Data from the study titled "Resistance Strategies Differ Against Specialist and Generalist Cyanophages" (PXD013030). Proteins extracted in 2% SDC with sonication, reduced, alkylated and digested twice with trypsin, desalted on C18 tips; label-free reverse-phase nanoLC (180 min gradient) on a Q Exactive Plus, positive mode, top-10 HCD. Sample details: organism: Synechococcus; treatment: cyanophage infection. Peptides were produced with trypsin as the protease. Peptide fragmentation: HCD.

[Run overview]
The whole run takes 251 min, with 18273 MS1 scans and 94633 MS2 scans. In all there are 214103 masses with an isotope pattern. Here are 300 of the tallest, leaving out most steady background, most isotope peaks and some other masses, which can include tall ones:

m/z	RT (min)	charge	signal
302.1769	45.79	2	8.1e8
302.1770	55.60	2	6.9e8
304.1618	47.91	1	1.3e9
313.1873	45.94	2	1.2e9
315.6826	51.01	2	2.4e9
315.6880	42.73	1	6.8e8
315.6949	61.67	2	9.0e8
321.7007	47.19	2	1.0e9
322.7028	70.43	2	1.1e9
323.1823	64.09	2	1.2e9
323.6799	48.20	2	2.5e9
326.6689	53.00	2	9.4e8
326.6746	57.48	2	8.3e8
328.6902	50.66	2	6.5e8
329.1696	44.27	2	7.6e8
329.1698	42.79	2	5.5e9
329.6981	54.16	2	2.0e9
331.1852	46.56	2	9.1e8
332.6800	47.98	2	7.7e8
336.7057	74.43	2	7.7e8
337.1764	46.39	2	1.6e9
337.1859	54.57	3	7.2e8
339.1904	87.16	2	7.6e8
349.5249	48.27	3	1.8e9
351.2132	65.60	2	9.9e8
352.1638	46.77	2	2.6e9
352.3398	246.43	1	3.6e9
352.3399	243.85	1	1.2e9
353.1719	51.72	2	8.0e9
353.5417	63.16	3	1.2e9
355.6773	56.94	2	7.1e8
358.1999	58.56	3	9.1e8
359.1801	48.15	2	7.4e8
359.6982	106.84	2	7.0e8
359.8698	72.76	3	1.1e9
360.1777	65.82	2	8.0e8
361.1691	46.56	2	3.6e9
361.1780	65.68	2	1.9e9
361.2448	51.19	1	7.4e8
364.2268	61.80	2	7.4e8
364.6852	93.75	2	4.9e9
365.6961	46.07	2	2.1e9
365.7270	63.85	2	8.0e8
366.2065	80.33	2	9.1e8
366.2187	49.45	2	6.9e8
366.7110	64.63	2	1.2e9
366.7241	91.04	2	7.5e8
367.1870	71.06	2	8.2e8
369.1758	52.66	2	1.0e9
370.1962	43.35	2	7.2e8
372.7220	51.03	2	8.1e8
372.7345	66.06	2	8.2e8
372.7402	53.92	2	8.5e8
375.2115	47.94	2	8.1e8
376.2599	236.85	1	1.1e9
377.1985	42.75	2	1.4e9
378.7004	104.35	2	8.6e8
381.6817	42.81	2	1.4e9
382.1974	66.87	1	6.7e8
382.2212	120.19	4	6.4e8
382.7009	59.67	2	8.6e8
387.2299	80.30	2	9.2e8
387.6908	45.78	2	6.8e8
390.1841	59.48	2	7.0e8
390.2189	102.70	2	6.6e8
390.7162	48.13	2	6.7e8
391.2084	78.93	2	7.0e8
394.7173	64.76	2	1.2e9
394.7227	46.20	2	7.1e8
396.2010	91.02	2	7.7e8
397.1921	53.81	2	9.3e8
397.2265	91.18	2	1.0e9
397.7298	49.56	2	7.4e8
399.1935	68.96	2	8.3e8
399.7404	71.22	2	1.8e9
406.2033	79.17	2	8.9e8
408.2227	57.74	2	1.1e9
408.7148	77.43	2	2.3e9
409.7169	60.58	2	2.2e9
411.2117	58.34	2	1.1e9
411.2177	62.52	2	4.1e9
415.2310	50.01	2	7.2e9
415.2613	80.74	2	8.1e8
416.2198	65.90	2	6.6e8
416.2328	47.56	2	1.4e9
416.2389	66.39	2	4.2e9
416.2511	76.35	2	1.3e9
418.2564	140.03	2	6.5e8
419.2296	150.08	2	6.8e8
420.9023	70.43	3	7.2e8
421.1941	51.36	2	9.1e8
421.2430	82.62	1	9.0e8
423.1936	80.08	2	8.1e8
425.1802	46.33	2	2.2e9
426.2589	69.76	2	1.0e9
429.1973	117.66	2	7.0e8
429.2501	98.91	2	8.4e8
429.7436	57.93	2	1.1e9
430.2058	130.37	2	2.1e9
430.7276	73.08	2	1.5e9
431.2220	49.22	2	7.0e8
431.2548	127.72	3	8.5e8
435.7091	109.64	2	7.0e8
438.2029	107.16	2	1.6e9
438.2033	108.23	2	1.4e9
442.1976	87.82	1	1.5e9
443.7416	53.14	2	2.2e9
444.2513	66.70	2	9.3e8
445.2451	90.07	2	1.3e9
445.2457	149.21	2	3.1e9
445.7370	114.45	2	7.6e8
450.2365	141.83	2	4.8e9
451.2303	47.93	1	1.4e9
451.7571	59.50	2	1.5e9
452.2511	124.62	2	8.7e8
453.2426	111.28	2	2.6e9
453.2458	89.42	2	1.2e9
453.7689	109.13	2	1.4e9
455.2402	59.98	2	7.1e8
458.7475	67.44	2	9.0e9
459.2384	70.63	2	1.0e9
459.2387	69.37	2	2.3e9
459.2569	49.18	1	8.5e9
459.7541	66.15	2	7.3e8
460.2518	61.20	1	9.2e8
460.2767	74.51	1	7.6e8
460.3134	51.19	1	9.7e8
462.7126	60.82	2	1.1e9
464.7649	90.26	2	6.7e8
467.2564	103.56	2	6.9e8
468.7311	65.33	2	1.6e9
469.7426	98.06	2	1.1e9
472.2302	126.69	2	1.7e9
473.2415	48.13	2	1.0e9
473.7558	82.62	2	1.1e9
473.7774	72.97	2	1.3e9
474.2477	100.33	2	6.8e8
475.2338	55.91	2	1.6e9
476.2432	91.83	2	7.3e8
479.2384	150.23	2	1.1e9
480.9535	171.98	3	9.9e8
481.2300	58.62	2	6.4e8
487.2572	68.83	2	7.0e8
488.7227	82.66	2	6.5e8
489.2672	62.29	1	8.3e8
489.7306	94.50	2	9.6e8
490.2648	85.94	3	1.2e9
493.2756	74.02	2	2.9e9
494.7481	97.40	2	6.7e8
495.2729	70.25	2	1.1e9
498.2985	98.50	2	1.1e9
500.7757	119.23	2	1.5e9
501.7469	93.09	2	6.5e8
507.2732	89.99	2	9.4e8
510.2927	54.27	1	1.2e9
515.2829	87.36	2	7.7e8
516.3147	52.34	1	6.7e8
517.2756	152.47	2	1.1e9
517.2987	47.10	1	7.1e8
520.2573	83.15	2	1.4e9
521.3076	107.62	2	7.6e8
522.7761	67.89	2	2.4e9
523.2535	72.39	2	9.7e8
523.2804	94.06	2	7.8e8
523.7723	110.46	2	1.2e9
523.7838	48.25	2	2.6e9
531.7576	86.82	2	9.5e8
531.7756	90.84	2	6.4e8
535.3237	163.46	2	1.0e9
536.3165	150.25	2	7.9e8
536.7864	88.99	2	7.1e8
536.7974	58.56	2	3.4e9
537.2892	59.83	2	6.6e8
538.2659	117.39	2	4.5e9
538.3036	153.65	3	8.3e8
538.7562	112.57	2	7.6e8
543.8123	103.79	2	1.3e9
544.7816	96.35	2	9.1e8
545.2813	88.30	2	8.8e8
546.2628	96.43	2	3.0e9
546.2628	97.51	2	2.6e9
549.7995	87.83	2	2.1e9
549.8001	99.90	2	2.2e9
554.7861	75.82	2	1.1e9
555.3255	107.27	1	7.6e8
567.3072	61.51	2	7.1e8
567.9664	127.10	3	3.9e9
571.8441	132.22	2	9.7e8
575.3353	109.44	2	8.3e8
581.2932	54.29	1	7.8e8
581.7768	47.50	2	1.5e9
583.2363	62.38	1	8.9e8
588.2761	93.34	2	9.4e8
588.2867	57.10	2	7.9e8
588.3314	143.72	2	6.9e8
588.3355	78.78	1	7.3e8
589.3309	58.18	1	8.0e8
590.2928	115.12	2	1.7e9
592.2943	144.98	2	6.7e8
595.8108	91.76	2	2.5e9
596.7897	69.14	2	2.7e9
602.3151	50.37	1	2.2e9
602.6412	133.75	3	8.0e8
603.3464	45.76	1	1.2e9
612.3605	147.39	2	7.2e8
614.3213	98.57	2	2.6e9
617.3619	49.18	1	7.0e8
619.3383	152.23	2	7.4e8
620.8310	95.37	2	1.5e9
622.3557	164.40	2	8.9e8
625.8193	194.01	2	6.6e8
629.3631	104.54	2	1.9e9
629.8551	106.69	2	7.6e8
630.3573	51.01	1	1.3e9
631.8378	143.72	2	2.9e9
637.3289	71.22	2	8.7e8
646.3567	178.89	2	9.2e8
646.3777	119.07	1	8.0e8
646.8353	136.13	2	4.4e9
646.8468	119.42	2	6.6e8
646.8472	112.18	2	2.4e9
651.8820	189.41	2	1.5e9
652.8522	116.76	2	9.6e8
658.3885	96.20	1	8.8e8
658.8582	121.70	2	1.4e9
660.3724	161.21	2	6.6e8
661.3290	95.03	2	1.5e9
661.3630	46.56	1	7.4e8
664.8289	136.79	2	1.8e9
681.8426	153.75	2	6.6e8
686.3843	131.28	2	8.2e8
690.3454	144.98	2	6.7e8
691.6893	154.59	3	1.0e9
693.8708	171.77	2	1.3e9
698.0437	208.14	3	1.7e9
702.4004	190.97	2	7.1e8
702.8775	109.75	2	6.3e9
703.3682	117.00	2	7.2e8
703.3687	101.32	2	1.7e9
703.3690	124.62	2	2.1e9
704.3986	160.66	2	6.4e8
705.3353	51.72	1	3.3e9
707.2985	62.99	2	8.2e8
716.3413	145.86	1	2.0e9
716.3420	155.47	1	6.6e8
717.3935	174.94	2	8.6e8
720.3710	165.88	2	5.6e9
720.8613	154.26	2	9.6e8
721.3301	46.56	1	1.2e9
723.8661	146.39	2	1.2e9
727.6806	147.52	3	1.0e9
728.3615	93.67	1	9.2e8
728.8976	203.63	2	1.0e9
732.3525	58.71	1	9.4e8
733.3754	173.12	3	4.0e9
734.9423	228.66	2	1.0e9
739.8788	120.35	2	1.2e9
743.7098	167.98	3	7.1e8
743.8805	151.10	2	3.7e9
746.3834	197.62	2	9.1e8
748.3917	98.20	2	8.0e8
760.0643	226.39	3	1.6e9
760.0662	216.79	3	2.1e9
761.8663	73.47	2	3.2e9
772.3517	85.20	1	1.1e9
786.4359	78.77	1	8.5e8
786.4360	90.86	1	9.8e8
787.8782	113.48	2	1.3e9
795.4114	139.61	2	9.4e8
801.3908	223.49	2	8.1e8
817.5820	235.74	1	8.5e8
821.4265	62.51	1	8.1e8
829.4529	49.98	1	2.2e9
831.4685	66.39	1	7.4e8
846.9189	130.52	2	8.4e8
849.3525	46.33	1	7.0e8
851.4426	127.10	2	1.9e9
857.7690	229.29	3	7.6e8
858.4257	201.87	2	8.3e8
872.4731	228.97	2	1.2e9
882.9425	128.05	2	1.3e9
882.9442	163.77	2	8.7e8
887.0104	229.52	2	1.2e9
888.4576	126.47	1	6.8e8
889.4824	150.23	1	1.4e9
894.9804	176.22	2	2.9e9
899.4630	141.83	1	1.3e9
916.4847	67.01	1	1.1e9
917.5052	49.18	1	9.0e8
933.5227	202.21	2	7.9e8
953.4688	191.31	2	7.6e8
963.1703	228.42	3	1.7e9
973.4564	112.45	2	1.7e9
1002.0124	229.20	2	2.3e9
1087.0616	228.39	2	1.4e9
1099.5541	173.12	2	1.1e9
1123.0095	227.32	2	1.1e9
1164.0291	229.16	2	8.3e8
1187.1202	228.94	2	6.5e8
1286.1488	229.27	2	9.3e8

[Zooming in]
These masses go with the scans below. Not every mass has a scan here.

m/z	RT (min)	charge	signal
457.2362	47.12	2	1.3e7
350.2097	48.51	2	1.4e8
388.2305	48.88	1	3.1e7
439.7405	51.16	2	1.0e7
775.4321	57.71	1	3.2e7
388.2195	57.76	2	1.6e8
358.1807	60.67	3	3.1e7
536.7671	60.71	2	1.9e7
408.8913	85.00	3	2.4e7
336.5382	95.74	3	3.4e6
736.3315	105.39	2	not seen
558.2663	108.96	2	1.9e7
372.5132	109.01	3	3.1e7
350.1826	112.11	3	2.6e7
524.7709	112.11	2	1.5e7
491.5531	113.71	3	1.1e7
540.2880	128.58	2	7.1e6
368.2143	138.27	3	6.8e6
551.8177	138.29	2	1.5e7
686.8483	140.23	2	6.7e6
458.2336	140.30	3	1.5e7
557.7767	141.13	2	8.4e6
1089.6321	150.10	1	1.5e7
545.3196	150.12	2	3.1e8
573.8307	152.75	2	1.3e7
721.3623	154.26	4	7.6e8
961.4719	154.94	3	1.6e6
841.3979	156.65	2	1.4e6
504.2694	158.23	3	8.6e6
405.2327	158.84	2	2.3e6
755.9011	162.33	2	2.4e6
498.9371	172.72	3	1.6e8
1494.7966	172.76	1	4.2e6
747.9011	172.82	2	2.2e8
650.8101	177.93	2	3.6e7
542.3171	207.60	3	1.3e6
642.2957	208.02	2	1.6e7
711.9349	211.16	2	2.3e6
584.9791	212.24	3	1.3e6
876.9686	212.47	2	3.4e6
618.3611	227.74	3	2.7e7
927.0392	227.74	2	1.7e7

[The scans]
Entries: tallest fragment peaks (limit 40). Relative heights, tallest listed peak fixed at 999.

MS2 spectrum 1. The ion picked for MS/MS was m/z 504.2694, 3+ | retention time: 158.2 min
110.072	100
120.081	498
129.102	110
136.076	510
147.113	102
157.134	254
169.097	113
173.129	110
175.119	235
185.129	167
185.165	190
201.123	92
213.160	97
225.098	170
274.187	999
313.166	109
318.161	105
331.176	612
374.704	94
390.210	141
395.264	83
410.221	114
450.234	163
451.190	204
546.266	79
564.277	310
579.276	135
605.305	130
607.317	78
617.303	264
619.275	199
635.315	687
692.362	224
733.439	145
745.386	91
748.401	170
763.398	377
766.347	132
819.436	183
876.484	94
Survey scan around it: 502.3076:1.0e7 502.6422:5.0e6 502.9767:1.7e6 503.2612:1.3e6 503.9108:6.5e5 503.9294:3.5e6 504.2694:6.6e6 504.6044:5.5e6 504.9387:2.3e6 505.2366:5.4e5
Peak assignments: 147.11: y1, 450.23: y3, 579.28: y4, 692.36: y5, 763.40: y6, 876.48: y7, 225.10: b2, 451.19: b4, 564.28: b5, 635.32: b6, 318.16: b6++, 748.40: b7, 374.70: b7++, 819.44: b8, 410.22: b8++, 129.10: y1-H2O, 331.18: y2-H2O, 745.39: y6-H2O, 546.27: b5-H2O, 617.30: b6-H2O, 607.32: a6, 157.13: int. LA-CO, 185.13: int. LA, 110.07: Imm-H
Possible identities:
1. HSPELAIALETW(ox)K [0.75]
2. anything else [0.25]

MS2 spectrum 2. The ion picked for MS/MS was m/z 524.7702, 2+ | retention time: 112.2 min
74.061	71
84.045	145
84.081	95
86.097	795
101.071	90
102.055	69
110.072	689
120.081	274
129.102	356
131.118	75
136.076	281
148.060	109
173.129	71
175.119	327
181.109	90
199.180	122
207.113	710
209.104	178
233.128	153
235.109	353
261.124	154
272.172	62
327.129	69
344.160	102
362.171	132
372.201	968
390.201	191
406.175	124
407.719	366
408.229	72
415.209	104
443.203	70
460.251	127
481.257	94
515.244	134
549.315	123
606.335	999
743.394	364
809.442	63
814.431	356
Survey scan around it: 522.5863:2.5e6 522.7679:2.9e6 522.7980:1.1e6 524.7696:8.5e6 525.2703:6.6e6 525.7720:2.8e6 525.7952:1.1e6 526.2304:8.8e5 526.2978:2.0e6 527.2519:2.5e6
Peak assignments: 175.12: y1, 549.32: y4, 606.34: y5, 743.39: y6, 372.20: y6++, 814.43: y7, 407.72: y7++, 481.26: y8++, 235.11: b2, 443.20: b4, 207.11: a2, 415.21: a4, 181.11: int. AH-CO, 209.10: int. AH, 86.10: Imm-L/I, 110.07: Imm-H, 120.08: Imm-F
Possible identities:
1. SFAHGFNIR [0.99]

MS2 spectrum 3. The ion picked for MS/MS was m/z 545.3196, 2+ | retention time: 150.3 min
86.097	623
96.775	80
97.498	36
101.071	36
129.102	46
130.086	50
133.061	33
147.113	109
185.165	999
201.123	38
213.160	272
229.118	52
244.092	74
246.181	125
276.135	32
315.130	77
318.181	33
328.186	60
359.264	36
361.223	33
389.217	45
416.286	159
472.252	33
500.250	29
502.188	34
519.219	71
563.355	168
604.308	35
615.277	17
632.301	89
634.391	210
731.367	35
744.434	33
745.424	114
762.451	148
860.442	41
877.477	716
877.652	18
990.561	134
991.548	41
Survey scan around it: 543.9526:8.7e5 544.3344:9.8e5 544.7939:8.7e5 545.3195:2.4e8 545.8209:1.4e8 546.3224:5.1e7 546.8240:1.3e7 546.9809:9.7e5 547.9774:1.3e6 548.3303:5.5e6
Peak assignments: 147.11: y1, 246.18: y2, 359.26: y3, 416.29: y4, 563.36: y5, 634.39: y6, 762.45: y7, 877.48: y8, 990.56: y9, 213.16: b2, 328.19: b3, 731.37: b7, 129.10: y1-H2O, 130.09: y1-NH3, 745.42: y7-NH3, 860.44: y8-NH3, 185.17: a2, 201.12: int. LD-CO, 229.12: int. LD, 244.09: int. DQ, 276.14: int. AFG, 315.13: int. DQA, 318.18: int. FGI, 389.22: int. AFGI, 86.10: Imm-L/I, 101.07: Imm-Q
Possible identities:
1. VLDQAFGIVK [0.99]

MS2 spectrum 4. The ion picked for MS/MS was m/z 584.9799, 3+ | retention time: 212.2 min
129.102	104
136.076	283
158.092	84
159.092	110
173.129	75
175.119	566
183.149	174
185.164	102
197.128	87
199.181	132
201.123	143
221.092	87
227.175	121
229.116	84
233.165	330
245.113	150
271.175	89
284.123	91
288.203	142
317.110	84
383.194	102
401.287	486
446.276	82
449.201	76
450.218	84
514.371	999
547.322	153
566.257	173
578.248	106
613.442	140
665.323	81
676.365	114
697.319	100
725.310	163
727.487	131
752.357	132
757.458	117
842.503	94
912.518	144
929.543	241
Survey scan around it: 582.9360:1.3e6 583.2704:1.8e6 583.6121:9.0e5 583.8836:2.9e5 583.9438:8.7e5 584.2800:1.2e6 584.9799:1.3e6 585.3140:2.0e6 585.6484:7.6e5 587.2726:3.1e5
Peak assignments: no ion series assigned
Possible identities: no peptide assigned

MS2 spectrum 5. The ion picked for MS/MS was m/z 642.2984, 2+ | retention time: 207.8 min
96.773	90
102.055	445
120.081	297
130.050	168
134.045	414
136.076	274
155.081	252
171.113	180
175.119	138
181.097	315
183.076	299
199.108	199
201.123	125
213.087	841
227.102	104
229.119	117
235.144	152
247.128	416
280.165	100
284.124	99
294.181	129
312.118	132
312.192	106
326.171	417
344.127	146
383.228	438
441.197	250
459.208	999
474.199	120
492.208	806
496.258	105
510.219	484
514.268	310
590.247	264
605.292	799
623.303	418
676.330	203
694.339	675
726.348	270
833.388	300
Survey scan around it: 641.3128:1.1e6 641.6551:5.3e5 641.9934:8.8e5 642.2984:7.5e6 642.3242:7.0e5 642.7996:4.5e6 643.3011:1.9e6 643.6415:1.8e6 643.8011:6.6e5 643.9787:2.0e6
Peak assignments: 134.05: y1, 247.13: y2, 459.21: y4, 590.25: y5, 183.08: b2, 312.12: b3, 510.22: b5, 623.30: b6, 694.34: b7, 229.12: y2-H2O, 441.20: y4-H2O, 492.21: b5-H2O, 605.29: b6-H2O, 676.33: b7-H2O, 155.08: a2, 284.12: a3, 171.11: int. PT-CO, 181.10: int. PT-H2O, 199.11: int. PT, 213.09: int. PD, 227.10: int. EP, 294.18: int. PTL-H2O, 312.19: int. PTL, 326.17: int. PDL, 344.13: int. MPD, 383.23: int. PTLA, 514.27: int. PTLAM, 102.06: Imm-E
Possible identities:
1. (pyro)-QAEPTLAMPDLD [0.99]

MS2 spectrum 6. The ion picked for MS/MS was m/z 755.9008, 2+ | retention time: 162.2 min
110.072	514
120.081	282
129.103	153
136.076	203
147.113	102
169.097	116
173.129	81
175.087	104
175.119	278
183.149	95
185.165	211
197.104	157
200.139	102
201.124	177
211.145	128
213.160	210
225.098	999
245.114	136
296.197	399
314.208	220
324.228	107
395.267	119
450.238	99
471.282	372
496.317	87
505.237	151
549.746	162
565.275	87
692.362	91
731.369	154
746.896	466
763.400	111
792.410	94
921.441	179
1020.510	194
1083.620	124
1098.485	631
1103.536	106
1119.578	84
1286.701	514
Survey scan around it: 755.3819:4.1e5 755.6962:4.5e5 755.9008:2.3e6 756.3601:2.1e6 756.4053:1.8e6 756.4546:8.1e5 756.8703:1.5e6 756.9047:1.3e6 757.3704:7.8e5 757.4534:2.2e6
Peak assignments: 147.11: y1, 450.24: y3, 692.36: y5, 763.40: y6, 1286.70: y11, 225.10: b2, 129.10: y1-H2O, 197.10: a2, 746.90: parent-H2O++, 110.07: Imm-H
Possible identities:
1. HSPELAIALETW(ox)K [0.40]
2. anything else [0.60]

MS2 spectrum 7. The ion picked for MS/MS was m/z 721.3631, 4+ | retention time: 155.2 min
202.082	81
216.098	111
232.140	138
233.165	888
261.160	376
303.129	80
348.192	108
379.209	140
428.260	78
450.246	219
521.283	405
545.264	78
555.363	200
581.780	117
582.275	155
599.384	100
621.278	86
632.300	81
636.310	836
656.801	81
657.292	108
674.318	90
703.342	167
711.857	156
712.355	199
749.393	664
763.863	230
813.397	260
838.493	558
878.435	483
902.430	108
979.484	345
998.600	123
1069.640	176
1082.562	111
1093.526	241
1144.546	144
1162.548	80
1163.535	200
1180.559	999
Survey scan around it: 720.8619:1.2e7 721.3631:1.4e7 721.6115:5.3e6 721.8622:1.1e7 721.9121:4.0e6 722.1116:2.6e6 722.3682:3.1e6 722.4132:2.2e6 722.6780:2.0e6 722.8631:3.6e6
Peak assignments: 632.30: y5, 703.34: y6, 902.43: y9, 621.28: y12++, 656.80: y13++, 763.86: y15++, 813.40: y16++, 216.10: b2, 1144.55: b11
Possible identities:
1. TNTKIDIEDGGIVTIASHDGAAAEEAQR [0.90]

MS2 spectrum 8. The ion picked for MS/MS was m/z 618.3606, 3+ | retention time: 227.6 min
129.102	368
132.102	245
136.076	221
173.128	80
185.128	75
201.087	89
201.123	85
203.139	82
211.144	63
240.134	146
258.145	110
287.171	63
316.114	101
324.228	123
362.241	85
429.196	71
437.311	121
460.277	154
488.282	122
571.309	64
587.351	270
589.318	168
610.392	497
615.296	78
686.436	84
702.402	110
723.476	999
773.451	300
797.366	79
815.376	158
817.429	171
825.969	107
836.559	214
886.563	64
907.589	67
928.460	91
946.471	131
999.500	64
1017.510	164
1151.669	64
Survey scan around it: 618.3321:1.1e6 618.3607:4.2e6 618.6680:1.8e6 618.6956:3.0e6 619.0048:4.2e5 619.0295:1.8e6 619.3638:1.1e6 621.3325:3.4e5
Peak assignments: 132.10: y1, 203.14: y2, 460.28: y4, 589.32: y5, 702.40: y6, 817.43: y7, 946.47: y8, 1017.51: y9, 287.17: b3, 610.39: b6, 723.48: b7, 362.24: b7++, 836.56: b8, 907.59: b9, 1151.67: b11, 825.97: b15++, 185.13: y2-H2O, 571.31: y5-H2O, 928.46: y8-H2O, 999.50: y9-H2O, 201.09: int. AE, 211.14: int. PL, 240.13: int. EK-H2O, 258.15: int. EK, 316.11: int. AED, 324.23: int. PLL, 429.20: int. IAED, 437.31: int. PLLI
Possible identities:
1. TGKPLLIIAEDIEKEAL [0.99]

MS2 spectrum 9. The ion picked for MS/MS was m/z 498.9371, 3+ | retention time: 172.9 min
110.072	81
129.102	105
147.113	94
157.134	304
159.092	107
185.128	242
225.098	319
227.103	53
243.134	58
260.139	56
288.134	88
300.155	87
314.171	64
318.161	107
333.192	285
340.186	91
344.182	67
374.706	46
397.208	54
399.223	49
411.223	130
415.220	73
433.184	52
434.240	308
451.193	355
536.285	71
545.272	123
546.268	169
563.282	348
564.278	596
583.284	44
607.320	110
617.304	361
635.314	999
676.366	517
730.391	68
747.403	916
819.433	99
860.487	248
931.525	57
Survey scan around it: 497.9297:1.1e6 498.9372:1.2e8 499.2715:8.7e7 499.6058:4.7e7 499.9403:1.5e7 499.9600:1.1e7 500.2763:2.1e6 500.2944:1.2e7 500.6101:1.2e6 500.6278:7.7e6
Peak assignments: 147.11: y1, 333.19: y2, 434.24: y3, 563.28: y4, 676.37: y5, 747.40: y6, 860.49: y7, 931.53: y8, 225.10: b2, 451.19: b4, 564.28: b5, 635.31: b6, 318.16: b6++, 374.71: b7++, 819.43: b8, 129.10: y1-H2O, 545.27: y4-H2O, 433.18: b4-H2O, 546.27: b5-H2O, 617.30: b6-H2O, 730.39: b7-H2O, 536.29: a5, 607.32: a6, 157.13: int. LA-CO, 185.13: int. LA, 227.10: int. PE, 243.13: int. EL, 260.14: int. TW-CO, 288.13: int. TW, 314.17: int. ELA, 340.19: int. PEL, 344.18: int. LET, 411.22: int. PELA, 415.22: int. ALET, 110.07: Imm-H, 159.09: Imm-W
Possible identities:
1. HSPELAIALETWK [0.99]

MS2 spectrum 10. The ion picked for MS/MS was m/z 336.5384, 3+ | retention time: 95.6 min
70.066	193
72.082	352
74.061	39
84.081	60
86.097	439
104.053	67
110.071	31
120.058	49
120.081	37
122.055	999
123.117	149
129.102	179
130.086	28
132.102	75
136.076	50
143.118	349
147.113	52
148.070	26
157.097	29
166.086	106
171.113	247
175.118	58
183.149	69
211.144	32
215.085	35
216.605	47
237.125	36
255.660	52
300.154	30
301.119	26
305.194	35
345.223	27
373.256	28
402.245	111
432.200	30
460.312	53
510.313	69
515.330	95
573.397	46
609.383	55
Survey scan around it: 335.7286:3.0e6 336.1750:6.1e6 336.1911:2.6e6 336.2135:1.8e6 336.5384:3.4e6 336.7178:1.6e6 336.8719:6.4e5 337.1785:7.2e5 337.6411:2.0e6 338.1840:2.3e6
Peak assignments: 175.12: y1, 373.26: y3, 510.31: y4, 255.66: y4++, 609.38: y5, 305.19: y5++, 300.15: int. DAI, 72.08: Imm-V, 86.10: Imm-L/I, 110.07: Imm-H
Possible identities:
1. VDAIVHVVR [0.55]
2. anything else [0.45]

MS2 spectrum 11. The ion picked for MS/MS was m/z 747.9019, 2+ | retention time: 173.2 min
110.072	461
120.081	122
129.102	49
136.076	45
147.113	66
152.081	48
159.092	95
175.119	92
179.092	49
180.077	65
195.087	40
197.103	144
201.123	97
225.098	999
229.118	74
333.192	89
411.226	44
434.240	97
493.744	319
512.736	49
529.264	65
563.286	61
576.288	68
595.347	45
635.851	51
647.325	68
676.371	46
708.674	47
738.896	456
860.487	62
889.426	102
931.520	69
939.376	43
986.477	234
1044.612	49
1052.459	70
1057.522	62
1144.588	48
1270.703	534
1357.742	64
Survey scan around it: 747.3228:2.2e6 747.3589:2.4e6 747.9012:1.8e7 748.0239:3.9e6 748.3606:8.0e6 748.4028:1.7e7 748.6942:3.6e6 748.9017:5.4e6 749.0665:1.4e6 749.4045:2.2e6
The same neutral mass as scan 9, at another charge and at about the same time. Recurring here: that scan's b2, y1, y2, y3, y4, y5, y7 and y8.
Peak assignments: 147.11: y1, 333.19: y2, 434.24: y3, 563.29: y4, 676.37: y5, 860.49: y7, 931.52: y8, 1044.61: y9, 1270.70: y11, 635.85: y11++, 1357.74: y12, 225.10: b2, 129.10: y1-H2O, 1144.59: b11-H2O, 197.10: a2, 738.90: parent-H2O++, 411.23: int. PELA, 595.35: int. PELAIA, 110.07: Imm-H, 159.09: Imm-W
Possible identities:
1. HSPELAIALETWK [0.99]

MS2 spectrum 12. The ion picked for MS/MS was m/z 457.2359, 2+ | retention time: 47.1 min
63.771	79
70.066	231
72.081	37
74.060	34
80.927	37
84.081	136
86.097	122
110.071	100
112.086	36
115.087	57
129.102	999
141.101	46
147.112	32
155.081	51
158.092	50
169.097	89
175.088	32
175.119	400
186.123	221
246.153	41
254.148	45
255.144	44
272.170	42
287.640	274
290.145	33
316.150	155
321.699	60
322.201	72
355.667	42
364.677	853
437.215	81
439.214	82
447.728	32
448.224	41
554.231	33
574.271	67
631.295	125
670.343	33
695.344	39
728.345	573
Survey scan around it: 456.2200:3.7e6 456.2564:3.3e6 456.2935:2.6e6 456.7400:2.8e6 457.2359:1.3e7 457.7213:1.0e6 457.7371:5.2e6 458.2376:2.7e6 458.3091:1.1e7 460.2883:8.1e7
Peak assignments: 175.12: y1, 290.15: y2, 437.22: y3, 574.27: y4, 287.64: y4++, 631.30: y5, 316.15: y5++, 728.35: y6, 364.68: y6++, 186.12: b2, 158.09: y1-NH3, 169.10: b2-NH3, 155.08: int. PG, 554.23: int. PGHFD, 70.07: Imm-P, 84.08: Imm-K-NH3, 110.07: Imm-H, 112.09: Imm-R-NH3
Possible identities:
1. GKPGHFDR [0.99]

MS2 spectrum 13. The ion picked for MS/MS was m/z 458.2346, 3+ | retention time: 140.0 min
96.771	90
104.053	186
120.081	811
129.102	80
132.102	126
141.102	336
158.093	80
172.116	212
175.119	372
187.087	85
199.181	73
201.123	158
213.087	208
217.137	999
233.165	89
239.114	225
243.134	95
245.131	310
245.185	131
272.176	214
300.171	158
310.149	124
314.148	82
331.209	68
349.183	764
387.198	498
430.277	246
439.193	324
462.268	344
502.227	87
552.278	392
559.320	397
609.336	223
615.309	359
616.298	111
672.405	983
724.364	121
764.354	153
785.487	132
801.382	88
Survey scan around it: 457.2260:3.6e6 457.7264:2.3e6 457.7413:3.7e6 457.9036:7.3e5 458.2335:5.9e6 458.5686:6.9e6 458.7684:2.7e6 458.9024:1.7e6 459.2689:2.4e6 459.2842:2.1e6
Peak assignments: 175.12: y1, 349.18: y3, 462.27: y4, 609.34: y5, 724.36: y6, 239.11: b2, 310.15: b3, 439.19: b4, 552.28: b5, 764.35: b7, 158.09: y1-NH3, 120.08: Imm-F
Possible identities:
1. THAELPDFISSR [0.99]

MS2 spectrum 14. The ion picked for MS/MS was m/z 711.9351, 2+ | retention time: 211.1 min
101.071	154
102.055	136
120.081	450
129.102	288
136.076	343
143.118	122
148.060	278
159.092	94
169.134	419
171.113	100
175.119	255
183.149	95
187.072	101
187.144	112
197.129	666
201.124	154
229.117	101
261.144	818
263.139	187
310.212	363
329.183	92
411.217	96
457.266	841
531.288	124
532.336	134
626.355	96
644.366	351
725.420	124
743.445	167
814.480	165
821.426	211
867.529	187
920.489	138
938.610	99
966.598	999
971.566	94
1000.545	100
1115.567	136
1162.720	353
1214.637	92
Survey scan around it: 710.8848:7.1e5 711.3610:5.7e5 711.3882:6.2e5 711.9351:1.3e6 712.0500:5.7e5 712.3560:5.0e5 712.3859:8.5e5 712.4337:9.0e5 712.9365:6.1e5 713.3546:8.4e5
Peak assignments: 148.06: y1, 261.14: y2, 457.27: y4, 867.53: b8, 966.60: b9, 1162.72: b11, 938.61: a9, 310.21: int. LVP, 101.07: Imm-Q, 102.06: Imm-E
Possible identities:
1. KIGLVQDLVPVLE [0.90]

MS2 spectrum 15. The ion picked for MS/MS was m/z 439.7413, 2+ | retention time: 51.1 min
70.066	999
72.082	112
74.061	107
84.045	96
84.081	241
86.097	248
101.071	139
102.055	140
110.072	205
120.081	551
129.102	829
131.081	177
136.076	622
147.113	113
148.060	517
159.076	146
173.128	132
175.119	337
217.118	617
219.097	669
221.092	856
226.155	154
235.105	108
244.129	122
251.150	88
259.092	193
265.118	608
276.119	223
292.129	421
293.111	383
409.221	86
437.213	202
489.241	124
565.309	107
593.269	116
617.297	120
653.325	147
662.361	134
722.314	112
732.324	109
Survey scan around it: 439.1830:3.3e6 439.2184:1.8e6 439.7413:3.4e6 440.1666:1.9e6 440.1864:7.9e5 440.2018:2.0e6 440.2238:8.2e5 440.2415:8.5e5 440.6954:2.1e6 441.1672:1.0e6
Peak assignments: no ion series assigned
Possible identities: no confident match

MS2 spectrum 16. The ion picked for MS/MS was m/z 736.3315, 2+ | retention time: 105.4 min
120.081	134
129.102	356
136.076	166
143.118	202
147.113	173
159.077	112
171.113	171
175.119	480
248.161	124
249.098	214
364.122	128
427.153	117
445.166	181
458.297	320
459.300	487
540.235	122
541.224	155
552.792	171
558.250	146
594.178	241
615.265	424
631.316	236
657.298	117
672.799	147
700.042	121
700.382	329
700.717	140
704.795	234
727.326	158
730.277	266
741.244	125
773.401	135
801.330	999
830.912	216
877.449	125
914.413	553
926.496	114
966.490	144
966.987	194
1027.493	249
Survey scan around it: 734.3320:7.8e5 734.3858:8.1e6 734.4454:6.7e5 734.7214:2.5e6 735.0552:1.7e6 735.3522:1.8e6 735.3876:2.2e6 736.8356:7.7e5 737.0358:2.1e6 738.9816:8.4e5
Peak assignments: 175.12: y1, 615.27: y5, 801.33: y7, 1027.49: y9, 657.30: y12++, 159.08: b2, 445.17: b5, 558.25: b6, 914.41: b10, 427.15: b5-H2O, 540.24: b6-H2O, 541.22: b6-NH3, 727.33: parent-H2O++
Possible identities:
1. TGNGDLIADGMHDR [0.99]

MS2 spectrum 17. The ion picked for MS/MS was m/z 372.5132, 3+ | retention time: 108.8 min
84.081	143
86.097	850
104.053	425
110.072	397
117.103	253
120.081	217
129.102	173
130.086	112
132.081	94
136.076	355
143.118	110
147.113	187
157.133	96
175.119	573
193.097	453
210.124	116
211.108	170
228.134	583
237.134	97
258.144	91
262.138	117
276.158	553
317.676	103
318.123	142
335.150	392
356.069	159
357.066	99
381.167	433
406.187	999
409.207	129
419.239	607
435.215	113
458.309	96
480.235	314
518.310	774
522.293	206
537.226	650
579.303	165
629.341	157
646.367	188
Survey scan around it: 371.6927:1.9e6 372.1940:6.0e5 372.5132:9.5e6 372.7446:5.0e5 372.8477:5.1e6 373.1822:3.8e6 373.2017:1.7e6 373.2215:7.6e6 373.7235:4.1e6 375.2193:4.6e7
Peak assignments: 175.12: y1, 335.15: y2, 406.19: y3, 537.23: y4, 381.17: b3, 480.24: b4, 579.30: b5, 318.12: y2-NH3, 104.05: Imm-M, 110.07: Imm-H
Possible identities:
1. GWHVVMAC(cam)R [0.99]

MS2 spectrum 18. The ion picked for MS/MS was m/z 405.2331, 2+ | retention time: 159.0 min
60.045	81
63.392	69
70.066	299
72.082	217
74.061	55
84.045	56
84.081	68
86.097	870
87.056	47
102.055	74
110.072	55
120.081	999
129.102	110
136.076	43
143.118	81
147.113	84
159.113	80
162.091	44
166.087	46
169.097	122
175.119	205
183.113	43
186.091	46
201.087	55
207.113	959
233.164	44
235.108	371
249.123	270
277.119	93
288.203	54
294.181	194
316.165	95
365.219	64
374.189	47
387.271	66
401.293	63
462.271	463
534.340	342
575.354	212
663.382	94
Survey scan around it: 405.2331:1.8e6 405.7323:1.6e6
Peak assignments: 147.11: y1, 294.18: y2, 365.22: y3, 462.27: y4, 575.35: y5, 235.11: b2, 129.10: y1-H2O, 60.05: a1, 207.11: a2, 169.10: int. PA, 316.17: int. PAF, 70.07: Imm-P, 84.08: Imm-K-NH3, 86.10: Imm-L/I, 120.08: Imm-F
Possible identities:
1. SFLPAFK [0.98]

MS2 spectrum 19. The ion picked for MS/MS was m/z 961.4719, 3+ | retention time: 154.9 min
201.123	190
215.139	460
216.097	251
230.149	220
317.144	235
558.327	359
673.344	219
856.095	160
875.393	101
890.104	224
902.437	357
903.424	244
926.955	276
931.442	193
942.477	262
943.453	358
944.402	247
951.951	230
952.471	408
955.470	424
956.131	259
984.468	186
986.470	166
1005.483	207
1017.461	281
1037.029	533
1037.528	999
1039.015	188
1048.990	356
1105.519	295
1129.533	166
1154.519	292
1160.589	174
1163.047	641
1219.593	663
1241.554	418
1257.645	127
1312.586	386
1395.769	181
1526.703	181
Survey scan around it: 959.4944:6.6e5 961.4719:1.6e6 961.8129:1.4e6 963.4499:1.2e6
Peak assignments: 902.44: y9, 1017.46: y10, 1154.52: y11, 1241.55: y12, 1312.59: y13, 1526.70: y15, 926.96: y19++, 984.47: y20++, 1048.99: y21++, 1105.52: y22++, 1163.05: y23++, 1219.59: y24++, 856.10: y25+++, 216.10: b2, 317.14: b3, 558.33: b5, 673.34: b6, 1257.65: b12, 955.47: parent-H2O+++, 201.12: int. VT, 215.14: int. TI, 230.15: int. TK
Possible identities:
1. TNTKIDIEDGGIVTIASHDGAAAEEAQR [0.90]

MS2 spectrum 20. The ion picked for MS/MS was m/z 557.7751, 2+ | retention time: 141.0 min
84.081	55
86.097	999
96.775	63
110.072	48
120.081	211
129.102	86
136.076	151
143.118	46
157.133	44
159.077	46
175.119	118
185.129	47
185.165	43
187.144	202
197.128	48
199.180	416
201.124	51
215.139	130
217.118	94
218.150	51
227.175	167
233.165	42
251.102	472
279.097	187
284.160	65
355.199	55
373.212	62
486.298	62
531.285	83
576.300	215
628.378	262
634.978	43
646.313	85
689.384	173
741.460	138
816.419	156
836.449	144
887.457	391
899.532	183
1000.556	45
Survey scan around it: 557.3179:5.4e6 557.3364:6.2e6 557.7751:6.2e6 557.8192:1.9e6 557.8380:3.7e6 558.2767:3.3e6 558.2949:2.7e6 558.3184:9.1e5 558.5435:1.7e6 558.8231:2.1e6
Peak assignments: 218.15: y2, 576.30: y6, 689.38: y7, 836.45: y8, 279.10: b2, 129.10: y1-H2O, 201.12: y2-NH3, 251.10: a2, 159.08: int. SA, 84.08: Imm-K-NH3, 86.10: Imm-L/I, 120.08: Imm-F, 136.08: Imm-Y
Possible identities:
1. DYFLSAAEAK [0.90]

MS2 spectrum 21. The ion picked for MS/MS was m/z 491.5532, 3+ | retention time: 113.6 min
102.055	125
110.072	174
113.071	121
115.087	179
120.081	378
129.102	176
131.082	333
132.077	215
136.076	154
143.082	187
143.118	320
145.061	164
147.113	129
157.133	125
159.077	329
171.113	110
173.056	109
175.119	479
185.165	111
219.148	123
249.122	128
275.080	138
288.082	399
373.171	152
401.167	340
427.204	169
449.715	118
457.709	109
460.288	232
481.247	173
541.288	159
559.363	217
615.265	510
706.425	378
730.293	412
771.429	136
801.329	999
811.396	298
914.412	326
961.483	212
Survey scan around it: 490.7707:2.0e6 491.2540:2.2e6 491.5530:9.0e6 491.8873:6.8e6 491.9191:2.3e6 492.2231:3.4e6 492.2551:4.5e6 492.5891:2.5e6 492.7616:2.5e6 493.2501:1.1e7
Compared with scan 16, this peptide measures about 0.99 Da heavier. Shared peaks include scan 16's b2, y1, y5 and y7.
Peak assignments: 175.12: y1, 427.20: y3, 615.27: y5, 730.29: y6, 801.33: y7, 401.17: y7++, 914.41: y8, 457.71: y8++, 159.08: b2, 131.08: a2, 145.06: int. GN(deam)-CO, 173.06: int. GN(deam), 288.08: int. N(deam)GD, 110.07: Imm-H
Possible identities:
1. TGN(deam)GDLIADGMHDR [0.90]

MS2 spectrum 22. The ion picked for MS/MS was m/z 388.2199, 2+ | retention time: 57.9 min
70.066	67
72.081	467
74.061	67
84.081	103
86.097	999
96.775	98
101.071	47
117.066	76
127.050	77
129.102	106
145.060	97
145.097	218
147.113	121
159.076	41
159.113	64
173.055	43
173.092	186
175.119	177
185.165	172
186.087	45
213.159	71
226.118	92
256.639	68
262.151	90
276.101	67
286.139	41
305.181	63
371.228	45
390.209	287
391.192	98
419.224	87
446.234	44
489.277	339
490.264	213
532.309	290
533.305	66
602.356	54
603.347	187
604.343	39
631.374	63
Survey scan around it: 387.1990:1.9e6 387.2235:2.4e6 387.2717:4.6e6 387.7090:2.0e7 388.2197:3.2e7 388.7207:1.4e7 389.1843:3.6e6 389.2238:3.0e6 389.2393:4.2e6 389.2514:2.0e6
Peak assignments: 147.11: y1, 305.18: y3, 532.31: y5, 603.35: y6, 173.09: b2, 129.10: y1-H2O, 226.12: b3-H2O, 74.06: a1, 145.10: a2, 72.08: Imm-V, 84.08: Imm-K-NH3, 101.07: Imm-Q
Possible identities:
1. TAAVQSAK [0.95]

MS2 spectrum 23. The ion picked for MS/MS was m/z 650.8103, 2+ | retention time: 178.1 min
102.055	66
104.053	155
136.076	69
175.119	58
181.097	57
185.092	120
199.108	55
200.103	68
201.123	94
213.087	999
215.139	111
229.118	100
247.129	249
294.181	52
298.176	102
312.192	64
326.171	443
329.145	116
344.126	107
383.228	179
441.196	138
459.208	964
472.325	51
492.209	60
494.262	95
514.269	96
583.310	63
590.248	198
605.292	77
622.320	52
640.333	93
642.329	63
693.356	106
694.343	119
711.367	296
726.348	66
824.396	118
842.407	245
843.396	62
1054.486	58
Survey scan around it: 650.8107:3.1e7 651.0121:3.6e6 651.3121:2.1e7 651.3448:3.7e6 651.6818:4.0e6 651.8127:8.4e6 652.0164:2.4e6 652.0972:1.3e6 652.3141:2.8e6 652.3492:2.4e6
Against scan 5, this peptide measures about 17.02 Da heavier. The peaks in common include that scan's y2, y4 and y5. Shifted by that mass: that scan's b2 to 200.10, b3 to 329.15, b6 to 640.33, b7 to 711.37.
Peak assignments: 247.13: y2, 459.21: y4, 590.25: y5, 200.10: b2, 329.15: b3, 640.33: b6, 711.37: b7, 842.41: b8, 1054.49: b10, 229.12: y2-H2O, 441.20: y4-H2O, 622.32: b6-H2O, 693.36: b7-H2O, 694.34: b7-NH3, 824.40: b8-H2O, 181.10: int. PT-H2O, 185.09: int. PD-CO, 199.11: int. PT, 213.09: int. PD, 215.14: int. TL, 294.18: int. PTL-H2O, 312.19: int. PTL, 326.17: int. PDL, 344.13: int. MPD, 383.23: int. PTLA, 514.27: int. PTLAM, 102.06: Imm-E, 104.05: Imm-M
Possible identities:
1. QAEPTLAMPDLD [0.99]

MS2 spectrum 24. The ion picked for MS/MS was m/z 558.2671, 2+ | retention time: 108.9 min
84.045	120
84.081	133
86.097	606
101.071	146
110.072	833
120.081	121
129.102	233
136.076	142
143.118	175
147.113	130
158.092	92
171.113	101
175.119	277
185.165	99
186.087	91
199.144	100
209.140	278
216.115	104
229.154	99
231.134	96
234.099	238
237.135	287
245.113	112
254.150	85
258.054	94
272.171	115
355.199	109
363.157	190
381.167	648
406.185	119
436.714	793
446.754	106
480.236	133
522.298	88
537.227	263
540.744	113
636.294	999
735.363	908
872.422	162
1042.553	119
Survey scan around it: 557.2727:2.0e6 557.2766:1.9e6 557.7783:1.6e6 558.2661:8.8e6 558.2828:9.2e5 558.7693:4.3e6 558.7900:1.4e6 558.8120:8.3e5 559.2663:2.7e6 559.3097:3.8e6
The same neutral mass as scan 17, in a different charge state and at about the same time. The peaks in common include scan 17's b3, b4, y1, y3 and y4.
Peak assignments: 175.12: y1, 406.19: y3, 537.23: y4, 636.29: y5, 735.36: y6, 872.42: y7, 436.71: y7++, 381.17: b3, 480.24: b4, 158.09: y1-NH3, 363.16: b3-H2O, 216.12: a2, 199.14: int. VV, 209.14: int. HV-CO, 237.14: int. HV, 110.07: Imm-H
Possible identities:
1. GWHVVMAC(cam)R [0.99]

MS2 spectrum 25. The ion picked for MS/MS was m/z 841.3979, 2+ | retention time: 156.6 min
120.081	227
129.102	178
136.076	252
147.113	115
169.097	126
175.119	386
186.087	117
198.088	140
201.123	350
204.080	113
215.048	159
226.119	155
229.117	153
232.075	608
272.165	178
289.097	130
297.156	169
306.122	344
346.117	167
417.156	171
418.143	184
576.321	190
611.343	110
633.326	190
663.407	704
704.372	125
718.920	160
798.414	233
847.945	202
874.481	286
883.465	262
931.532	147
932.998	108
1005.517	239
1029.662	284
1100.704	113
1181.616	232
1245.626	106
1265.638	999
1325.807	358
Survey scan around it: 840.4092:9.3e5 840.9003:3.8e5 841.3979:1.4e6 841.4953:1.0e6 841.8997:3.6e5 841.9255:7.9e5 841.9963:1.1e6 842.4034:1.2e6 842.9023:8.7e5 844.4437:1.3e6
Peak assignments: 147.11: y1, 576.32: y6, 874.48: y9, 1005.52: y10, 1265.64: y12, 633.33: y12++, 232.08: b2, 289.10: b3, 417.16: b4, 129.10: y1-H2O, 201.12: y2-NH3, 204.08: a2, 346.12: int. C(cam)GQ, 136.08: Imm-Y
Possible identities:
1. AC(cam)GQPYMGQIGLMGAK [0.90]

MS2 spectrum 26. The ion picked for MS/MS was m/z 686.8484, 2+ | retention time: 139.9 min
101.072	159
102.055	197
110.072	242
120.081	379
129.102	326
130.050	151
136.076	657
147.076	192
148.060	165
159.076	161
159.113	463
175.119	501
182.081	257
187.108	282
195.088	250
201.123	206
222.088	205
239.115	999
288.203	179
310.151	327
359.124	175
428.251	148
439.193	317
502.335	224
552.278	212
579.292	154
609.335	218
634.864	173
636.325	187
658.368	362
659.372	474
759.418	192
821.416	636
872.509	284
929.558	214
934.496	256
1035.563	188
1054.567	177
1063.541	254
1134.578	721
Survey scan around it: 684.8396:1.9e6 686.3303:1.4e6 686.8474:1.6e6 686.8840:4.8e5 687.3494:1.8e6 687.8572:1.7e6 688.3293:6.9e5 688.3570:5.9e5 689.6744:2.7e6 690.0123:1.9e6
The same neutral mass as scan 13, in a different charge state and at about the same time. Recurring here: that scan's b2, b3, b4, b5, y1 and y5.
Peak assignments: 175.12: y1, 609.34: y5, 821.42: y7, 934.50: y8, 1063.54: y9, 1134.58: y10, 636.33: y11++, 239.12: b2, 310.15: b3, 439.19: b4, 552.28: b5, 201.12: int. IS, 102.06: Imm-E, 110.07: Imm-H, 120.08: Imm-F
Possible identities:
1. THAELPDFISSR [0.99]

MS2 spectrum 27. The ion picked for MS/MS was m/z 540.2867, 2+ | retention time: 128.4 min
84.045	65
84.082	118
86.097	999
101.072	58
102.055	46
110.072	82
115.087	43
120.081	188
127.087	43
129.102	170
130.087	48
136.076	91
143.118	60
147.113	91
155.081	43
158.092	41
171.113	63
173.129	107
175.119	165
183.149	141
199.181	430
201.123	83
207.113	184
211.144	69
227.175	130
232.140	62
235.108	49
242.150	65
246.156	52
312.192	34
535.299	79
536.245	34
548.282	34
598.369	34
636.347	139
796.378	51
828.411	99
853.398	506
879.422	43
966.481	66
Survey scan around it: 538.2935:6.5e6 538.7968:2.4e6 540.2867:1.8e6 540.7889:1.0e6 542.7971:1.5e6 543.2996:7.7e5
Peak assignments: 175.12: y1, 232.14: y2, 535.30: y5, 636.35: y6, 796.38: y7, 853.40: y8, 966.48: y9, 227.18: b2, 158.09: y1-NH3, 199.18: a2, 143.12: int. LG-CO, 171.11: int. LG, 86.10: Imm-L/I, 120.08: Imm-F
Possible identities:
1. LLGC(cam)TGFVGR [0.99]

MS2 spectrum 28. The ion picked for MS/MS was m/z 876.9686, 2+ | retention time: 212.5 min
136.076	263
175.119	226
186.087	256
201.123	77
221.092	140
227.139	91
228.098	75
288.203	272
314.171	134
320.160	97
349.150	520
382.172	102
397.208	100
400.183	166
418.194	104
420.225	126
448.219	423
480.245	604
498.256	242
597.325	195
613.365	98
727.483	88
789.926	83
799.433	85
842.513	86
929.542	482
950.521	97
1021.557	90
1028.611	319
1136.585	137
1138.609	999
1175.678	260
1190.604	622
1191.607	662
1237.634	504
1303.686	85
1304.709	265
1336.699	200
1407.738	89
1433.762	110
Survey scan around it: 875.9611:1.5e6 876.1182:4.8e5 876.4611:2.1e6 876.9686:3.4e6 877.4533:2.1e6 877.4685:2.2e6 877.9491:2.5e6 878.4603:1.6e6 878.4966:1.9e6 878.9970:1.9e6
Peak assignments: no ion series assigned
Possible identities: unassigned

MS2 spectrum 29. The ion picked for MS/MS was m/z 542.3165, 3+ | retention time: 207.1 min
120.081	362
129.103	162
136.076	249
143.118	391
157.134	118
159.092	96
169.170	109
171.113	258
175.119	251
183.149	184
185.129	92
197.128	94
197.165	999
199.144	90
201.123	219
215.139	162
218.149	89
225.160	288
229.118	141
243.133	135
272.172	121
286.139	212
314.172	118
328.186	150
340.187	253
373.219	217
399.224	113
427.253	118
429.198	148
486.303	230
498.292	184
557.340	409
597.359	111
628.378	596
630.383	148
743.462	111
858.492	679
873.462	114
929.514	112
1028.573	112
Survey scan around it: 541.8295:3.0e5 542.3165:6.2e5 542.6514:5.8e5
Peak assignments: 175.12: y1, 272.17: y2, 373.22: y3, 486.30: y4, 557.34: y5, 628.38: y6, 1028.57: y10, 171.11: b2, 286.14: b3, 399.22: b4, 498.29: b5, 597.36: b6, 143.12: a2, 314.17: int. VVD, 328.19: int. VDI, 427.25: int. VDIV
Possible identities:
1. AVDIVVVDSVAALTPR [0.99]

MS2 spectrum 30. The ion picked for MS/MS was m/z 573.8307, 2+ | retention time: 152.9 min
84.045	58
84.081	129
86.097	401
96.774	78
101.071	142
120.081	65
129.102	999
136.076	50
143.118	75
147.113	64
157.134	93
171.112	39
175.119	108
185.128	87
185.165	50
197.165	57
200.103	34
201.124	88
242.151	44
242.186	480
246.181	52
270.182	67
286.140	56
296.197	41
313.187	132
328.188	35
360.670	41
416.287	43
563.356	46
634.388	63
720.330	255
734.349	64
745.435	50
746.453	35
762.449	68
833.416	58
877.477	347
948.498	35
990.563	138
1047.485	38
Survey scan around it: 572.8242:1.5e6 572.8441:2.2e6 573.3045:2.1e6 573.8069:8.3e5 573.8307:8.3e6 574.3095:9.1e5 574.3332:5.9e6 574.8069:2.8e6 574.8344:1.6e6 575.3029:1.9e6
Compared with scan 3, this peptide measures about 57.02 Da heavier. The peaks in common include that scan's y1, y2, y4, y5, y6, y7, y8 and y9. Shifted by that mass: scan 3's b2 to 270.18.
Peak assignments: 147.11: y1, 246.18: y2, 416.29: y4, 563.36: y5, 634.39: y6, 762.45: y7, 877.48: y8, 990.56: y9, 270.18: b2, 129.10: a1, 242.19: a2, 143.12: int. GI-CO, 171.11: int. GI, 200.10: int. QA, 84.05: Imm-Q-NH3, 84.08: Imm-K-NH3, 86.10: Imm-L/I, 101.07: Imm-Q, 120.08: Imm-F
Possible identities:
1. (cam)-VLDQAFGIVK [0.85]
2. anything else [0.15]

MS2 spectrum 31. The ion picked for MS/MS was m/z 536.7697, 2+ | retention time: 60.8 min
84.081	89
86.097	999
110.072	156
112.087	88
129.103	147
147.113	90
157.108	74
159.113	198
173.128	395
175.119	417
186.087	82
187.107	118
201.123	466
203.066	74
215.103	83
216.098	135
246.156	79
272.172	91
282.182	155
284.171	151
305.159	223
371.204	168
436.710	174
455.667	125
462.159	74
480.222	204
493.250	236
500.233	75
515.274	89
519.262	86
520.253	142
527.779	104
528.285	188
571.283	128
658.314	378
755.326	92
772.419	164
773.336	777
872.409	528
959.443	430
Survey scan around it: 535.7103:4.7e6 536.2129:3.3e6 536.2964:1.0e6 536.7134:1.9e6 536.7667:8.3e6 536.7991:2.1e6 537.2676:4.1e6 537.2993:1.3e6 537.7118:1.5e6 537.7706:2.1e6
Peak assignments: 147.11: y1, 284.17: y2, 371.20: y3, 571.28: y5, 658.31: y6, 773.34: y7, 872.41: y8, 436.71: y8++, 959.44: y9, 480.22: y9++, 201.12: b2, 129.10: y1-H2O, 755.33: y7-H2O, 282.18: b3-H2O, 173.13: a2, 159.11: int. SV-CO, 187.11: int. SV, 203.07: int. DS, 215.10: int. VD, 84.08: Imm-K-NH3, 86.10: Imm-L/I, 110.07: Imm-H
Possible identities:
1. LSVDSAESHK [0.99]

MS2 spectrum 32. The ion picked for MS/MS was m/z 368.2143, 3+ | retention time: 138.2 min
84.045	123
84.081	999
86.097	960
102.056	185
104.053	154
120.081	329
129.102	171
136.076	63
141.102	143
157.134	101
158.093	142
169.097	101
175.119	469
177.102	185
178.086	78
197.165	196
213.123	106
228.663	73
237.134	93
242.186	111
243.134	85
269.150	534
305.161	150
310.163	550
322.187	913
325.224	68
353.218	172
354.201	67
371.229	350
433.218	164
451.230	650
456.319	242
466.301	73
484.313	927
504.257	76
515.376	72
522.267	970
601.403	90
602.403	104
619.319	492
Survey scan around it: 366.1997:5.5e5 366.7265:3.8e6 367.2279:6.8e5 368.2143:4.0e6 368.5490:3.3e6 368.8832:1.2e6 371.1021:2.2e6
Peak assignments: 175.12: y1, 322.19: y2, 522.27: y4, 619.32: y5, 310.16: y5++, 242.19: b2, 484.31: b4, 158.09: y1-NH3, 305.16: y2-NH3, 504.26: y4-H2O, 466.30: b4-H2O, 456.32: a4, 243.13: int. LE, 84.05: Imm-E-H2O, 84.08: Imm-K-NH3, 86.10: Imm-L/I, 102.06: Imm-E, 120.08: Imm-F
Possible identities:
1. KLLEPEAFR [0.85]
2. KLLEPAEFR [0.05]
3. KLELPEAFR [0.05]
Two adjacent residues could be the other way round.

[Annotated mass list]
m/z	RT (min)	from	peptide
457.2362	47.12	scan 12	GKPGHFDR
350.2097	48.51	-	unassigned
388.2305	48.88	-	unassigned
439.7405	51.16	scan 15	unassigned
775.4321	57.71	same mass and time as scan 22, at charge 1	TAAVQSAK
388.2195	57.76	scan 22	TAAVQSAK
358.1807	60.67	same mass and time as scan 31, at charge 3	LSVDSAESHK
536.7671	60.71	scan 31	LSVDSAESHK
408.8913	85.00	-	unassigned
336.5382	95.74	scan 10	VDAIVHVVR (uncertain)
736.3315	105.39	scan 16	TGNGDLIADGMHDR
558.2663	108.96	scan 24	GWHVVMAC(cam)R
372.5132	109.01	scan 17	GWHVVMAC(cam)R
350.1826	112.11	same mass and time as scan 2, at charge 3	SFAHGFNIR
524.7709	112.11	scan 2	SFAHGFNIR
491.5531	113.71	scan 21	TGN(deam)GDLIADGMHDR
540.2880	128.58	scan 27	LLGC(cam)TGFVGR
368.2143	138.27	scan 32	KLLEPEAFR
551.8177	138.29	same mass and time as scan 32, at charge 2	KLLEPEAFR
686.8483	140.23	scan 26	THAELPDFISSR
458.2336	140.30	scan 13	THAELPDFISSR
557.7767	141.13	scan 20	DYFLSAAEAK
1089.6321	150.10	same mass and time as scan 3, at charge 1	VLDQAFGIVK
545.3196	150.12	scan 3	VLDQAFGIVK
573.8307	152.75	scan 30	(cam)-VLDQAFGIVK
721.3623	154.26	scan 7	TNTKIDIEDGGIVTIASHDGAAAEEAQR
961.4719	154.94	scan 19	TNTKIDIEDGGIVTIASHDGAAAEEAQR
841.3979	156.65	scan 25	AC(cam)GQPYMGQIGLMGAK
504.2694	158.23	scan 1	HSPELAIALETW(ox)K (uncertain)
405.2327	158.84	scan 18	SFLPAFK
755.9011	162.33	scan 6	HSPELAIALETW(ox)K (only a guess)
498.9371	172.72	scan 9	HSPELAIALETWK
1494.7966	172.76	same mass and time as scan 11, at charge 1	HSPELAIALETWK
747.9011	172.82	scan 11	HSPELAIALETWK
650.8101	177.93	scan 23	QAEPTLAMPDLD
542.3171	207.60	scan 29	AVDIVVVDSVAALTPR
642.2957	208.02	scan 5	(pyro)-QAEPTLAMPDLD
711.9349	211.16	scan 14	KIGLVQDLVPVLE
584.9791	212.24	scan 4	unassigned
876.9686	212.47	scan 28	unassigned
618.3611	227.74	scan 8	TGKPLLIIAEDIEKEAL
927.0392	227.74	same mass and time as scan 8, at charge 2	TGKPLLIIAEDIEKEAL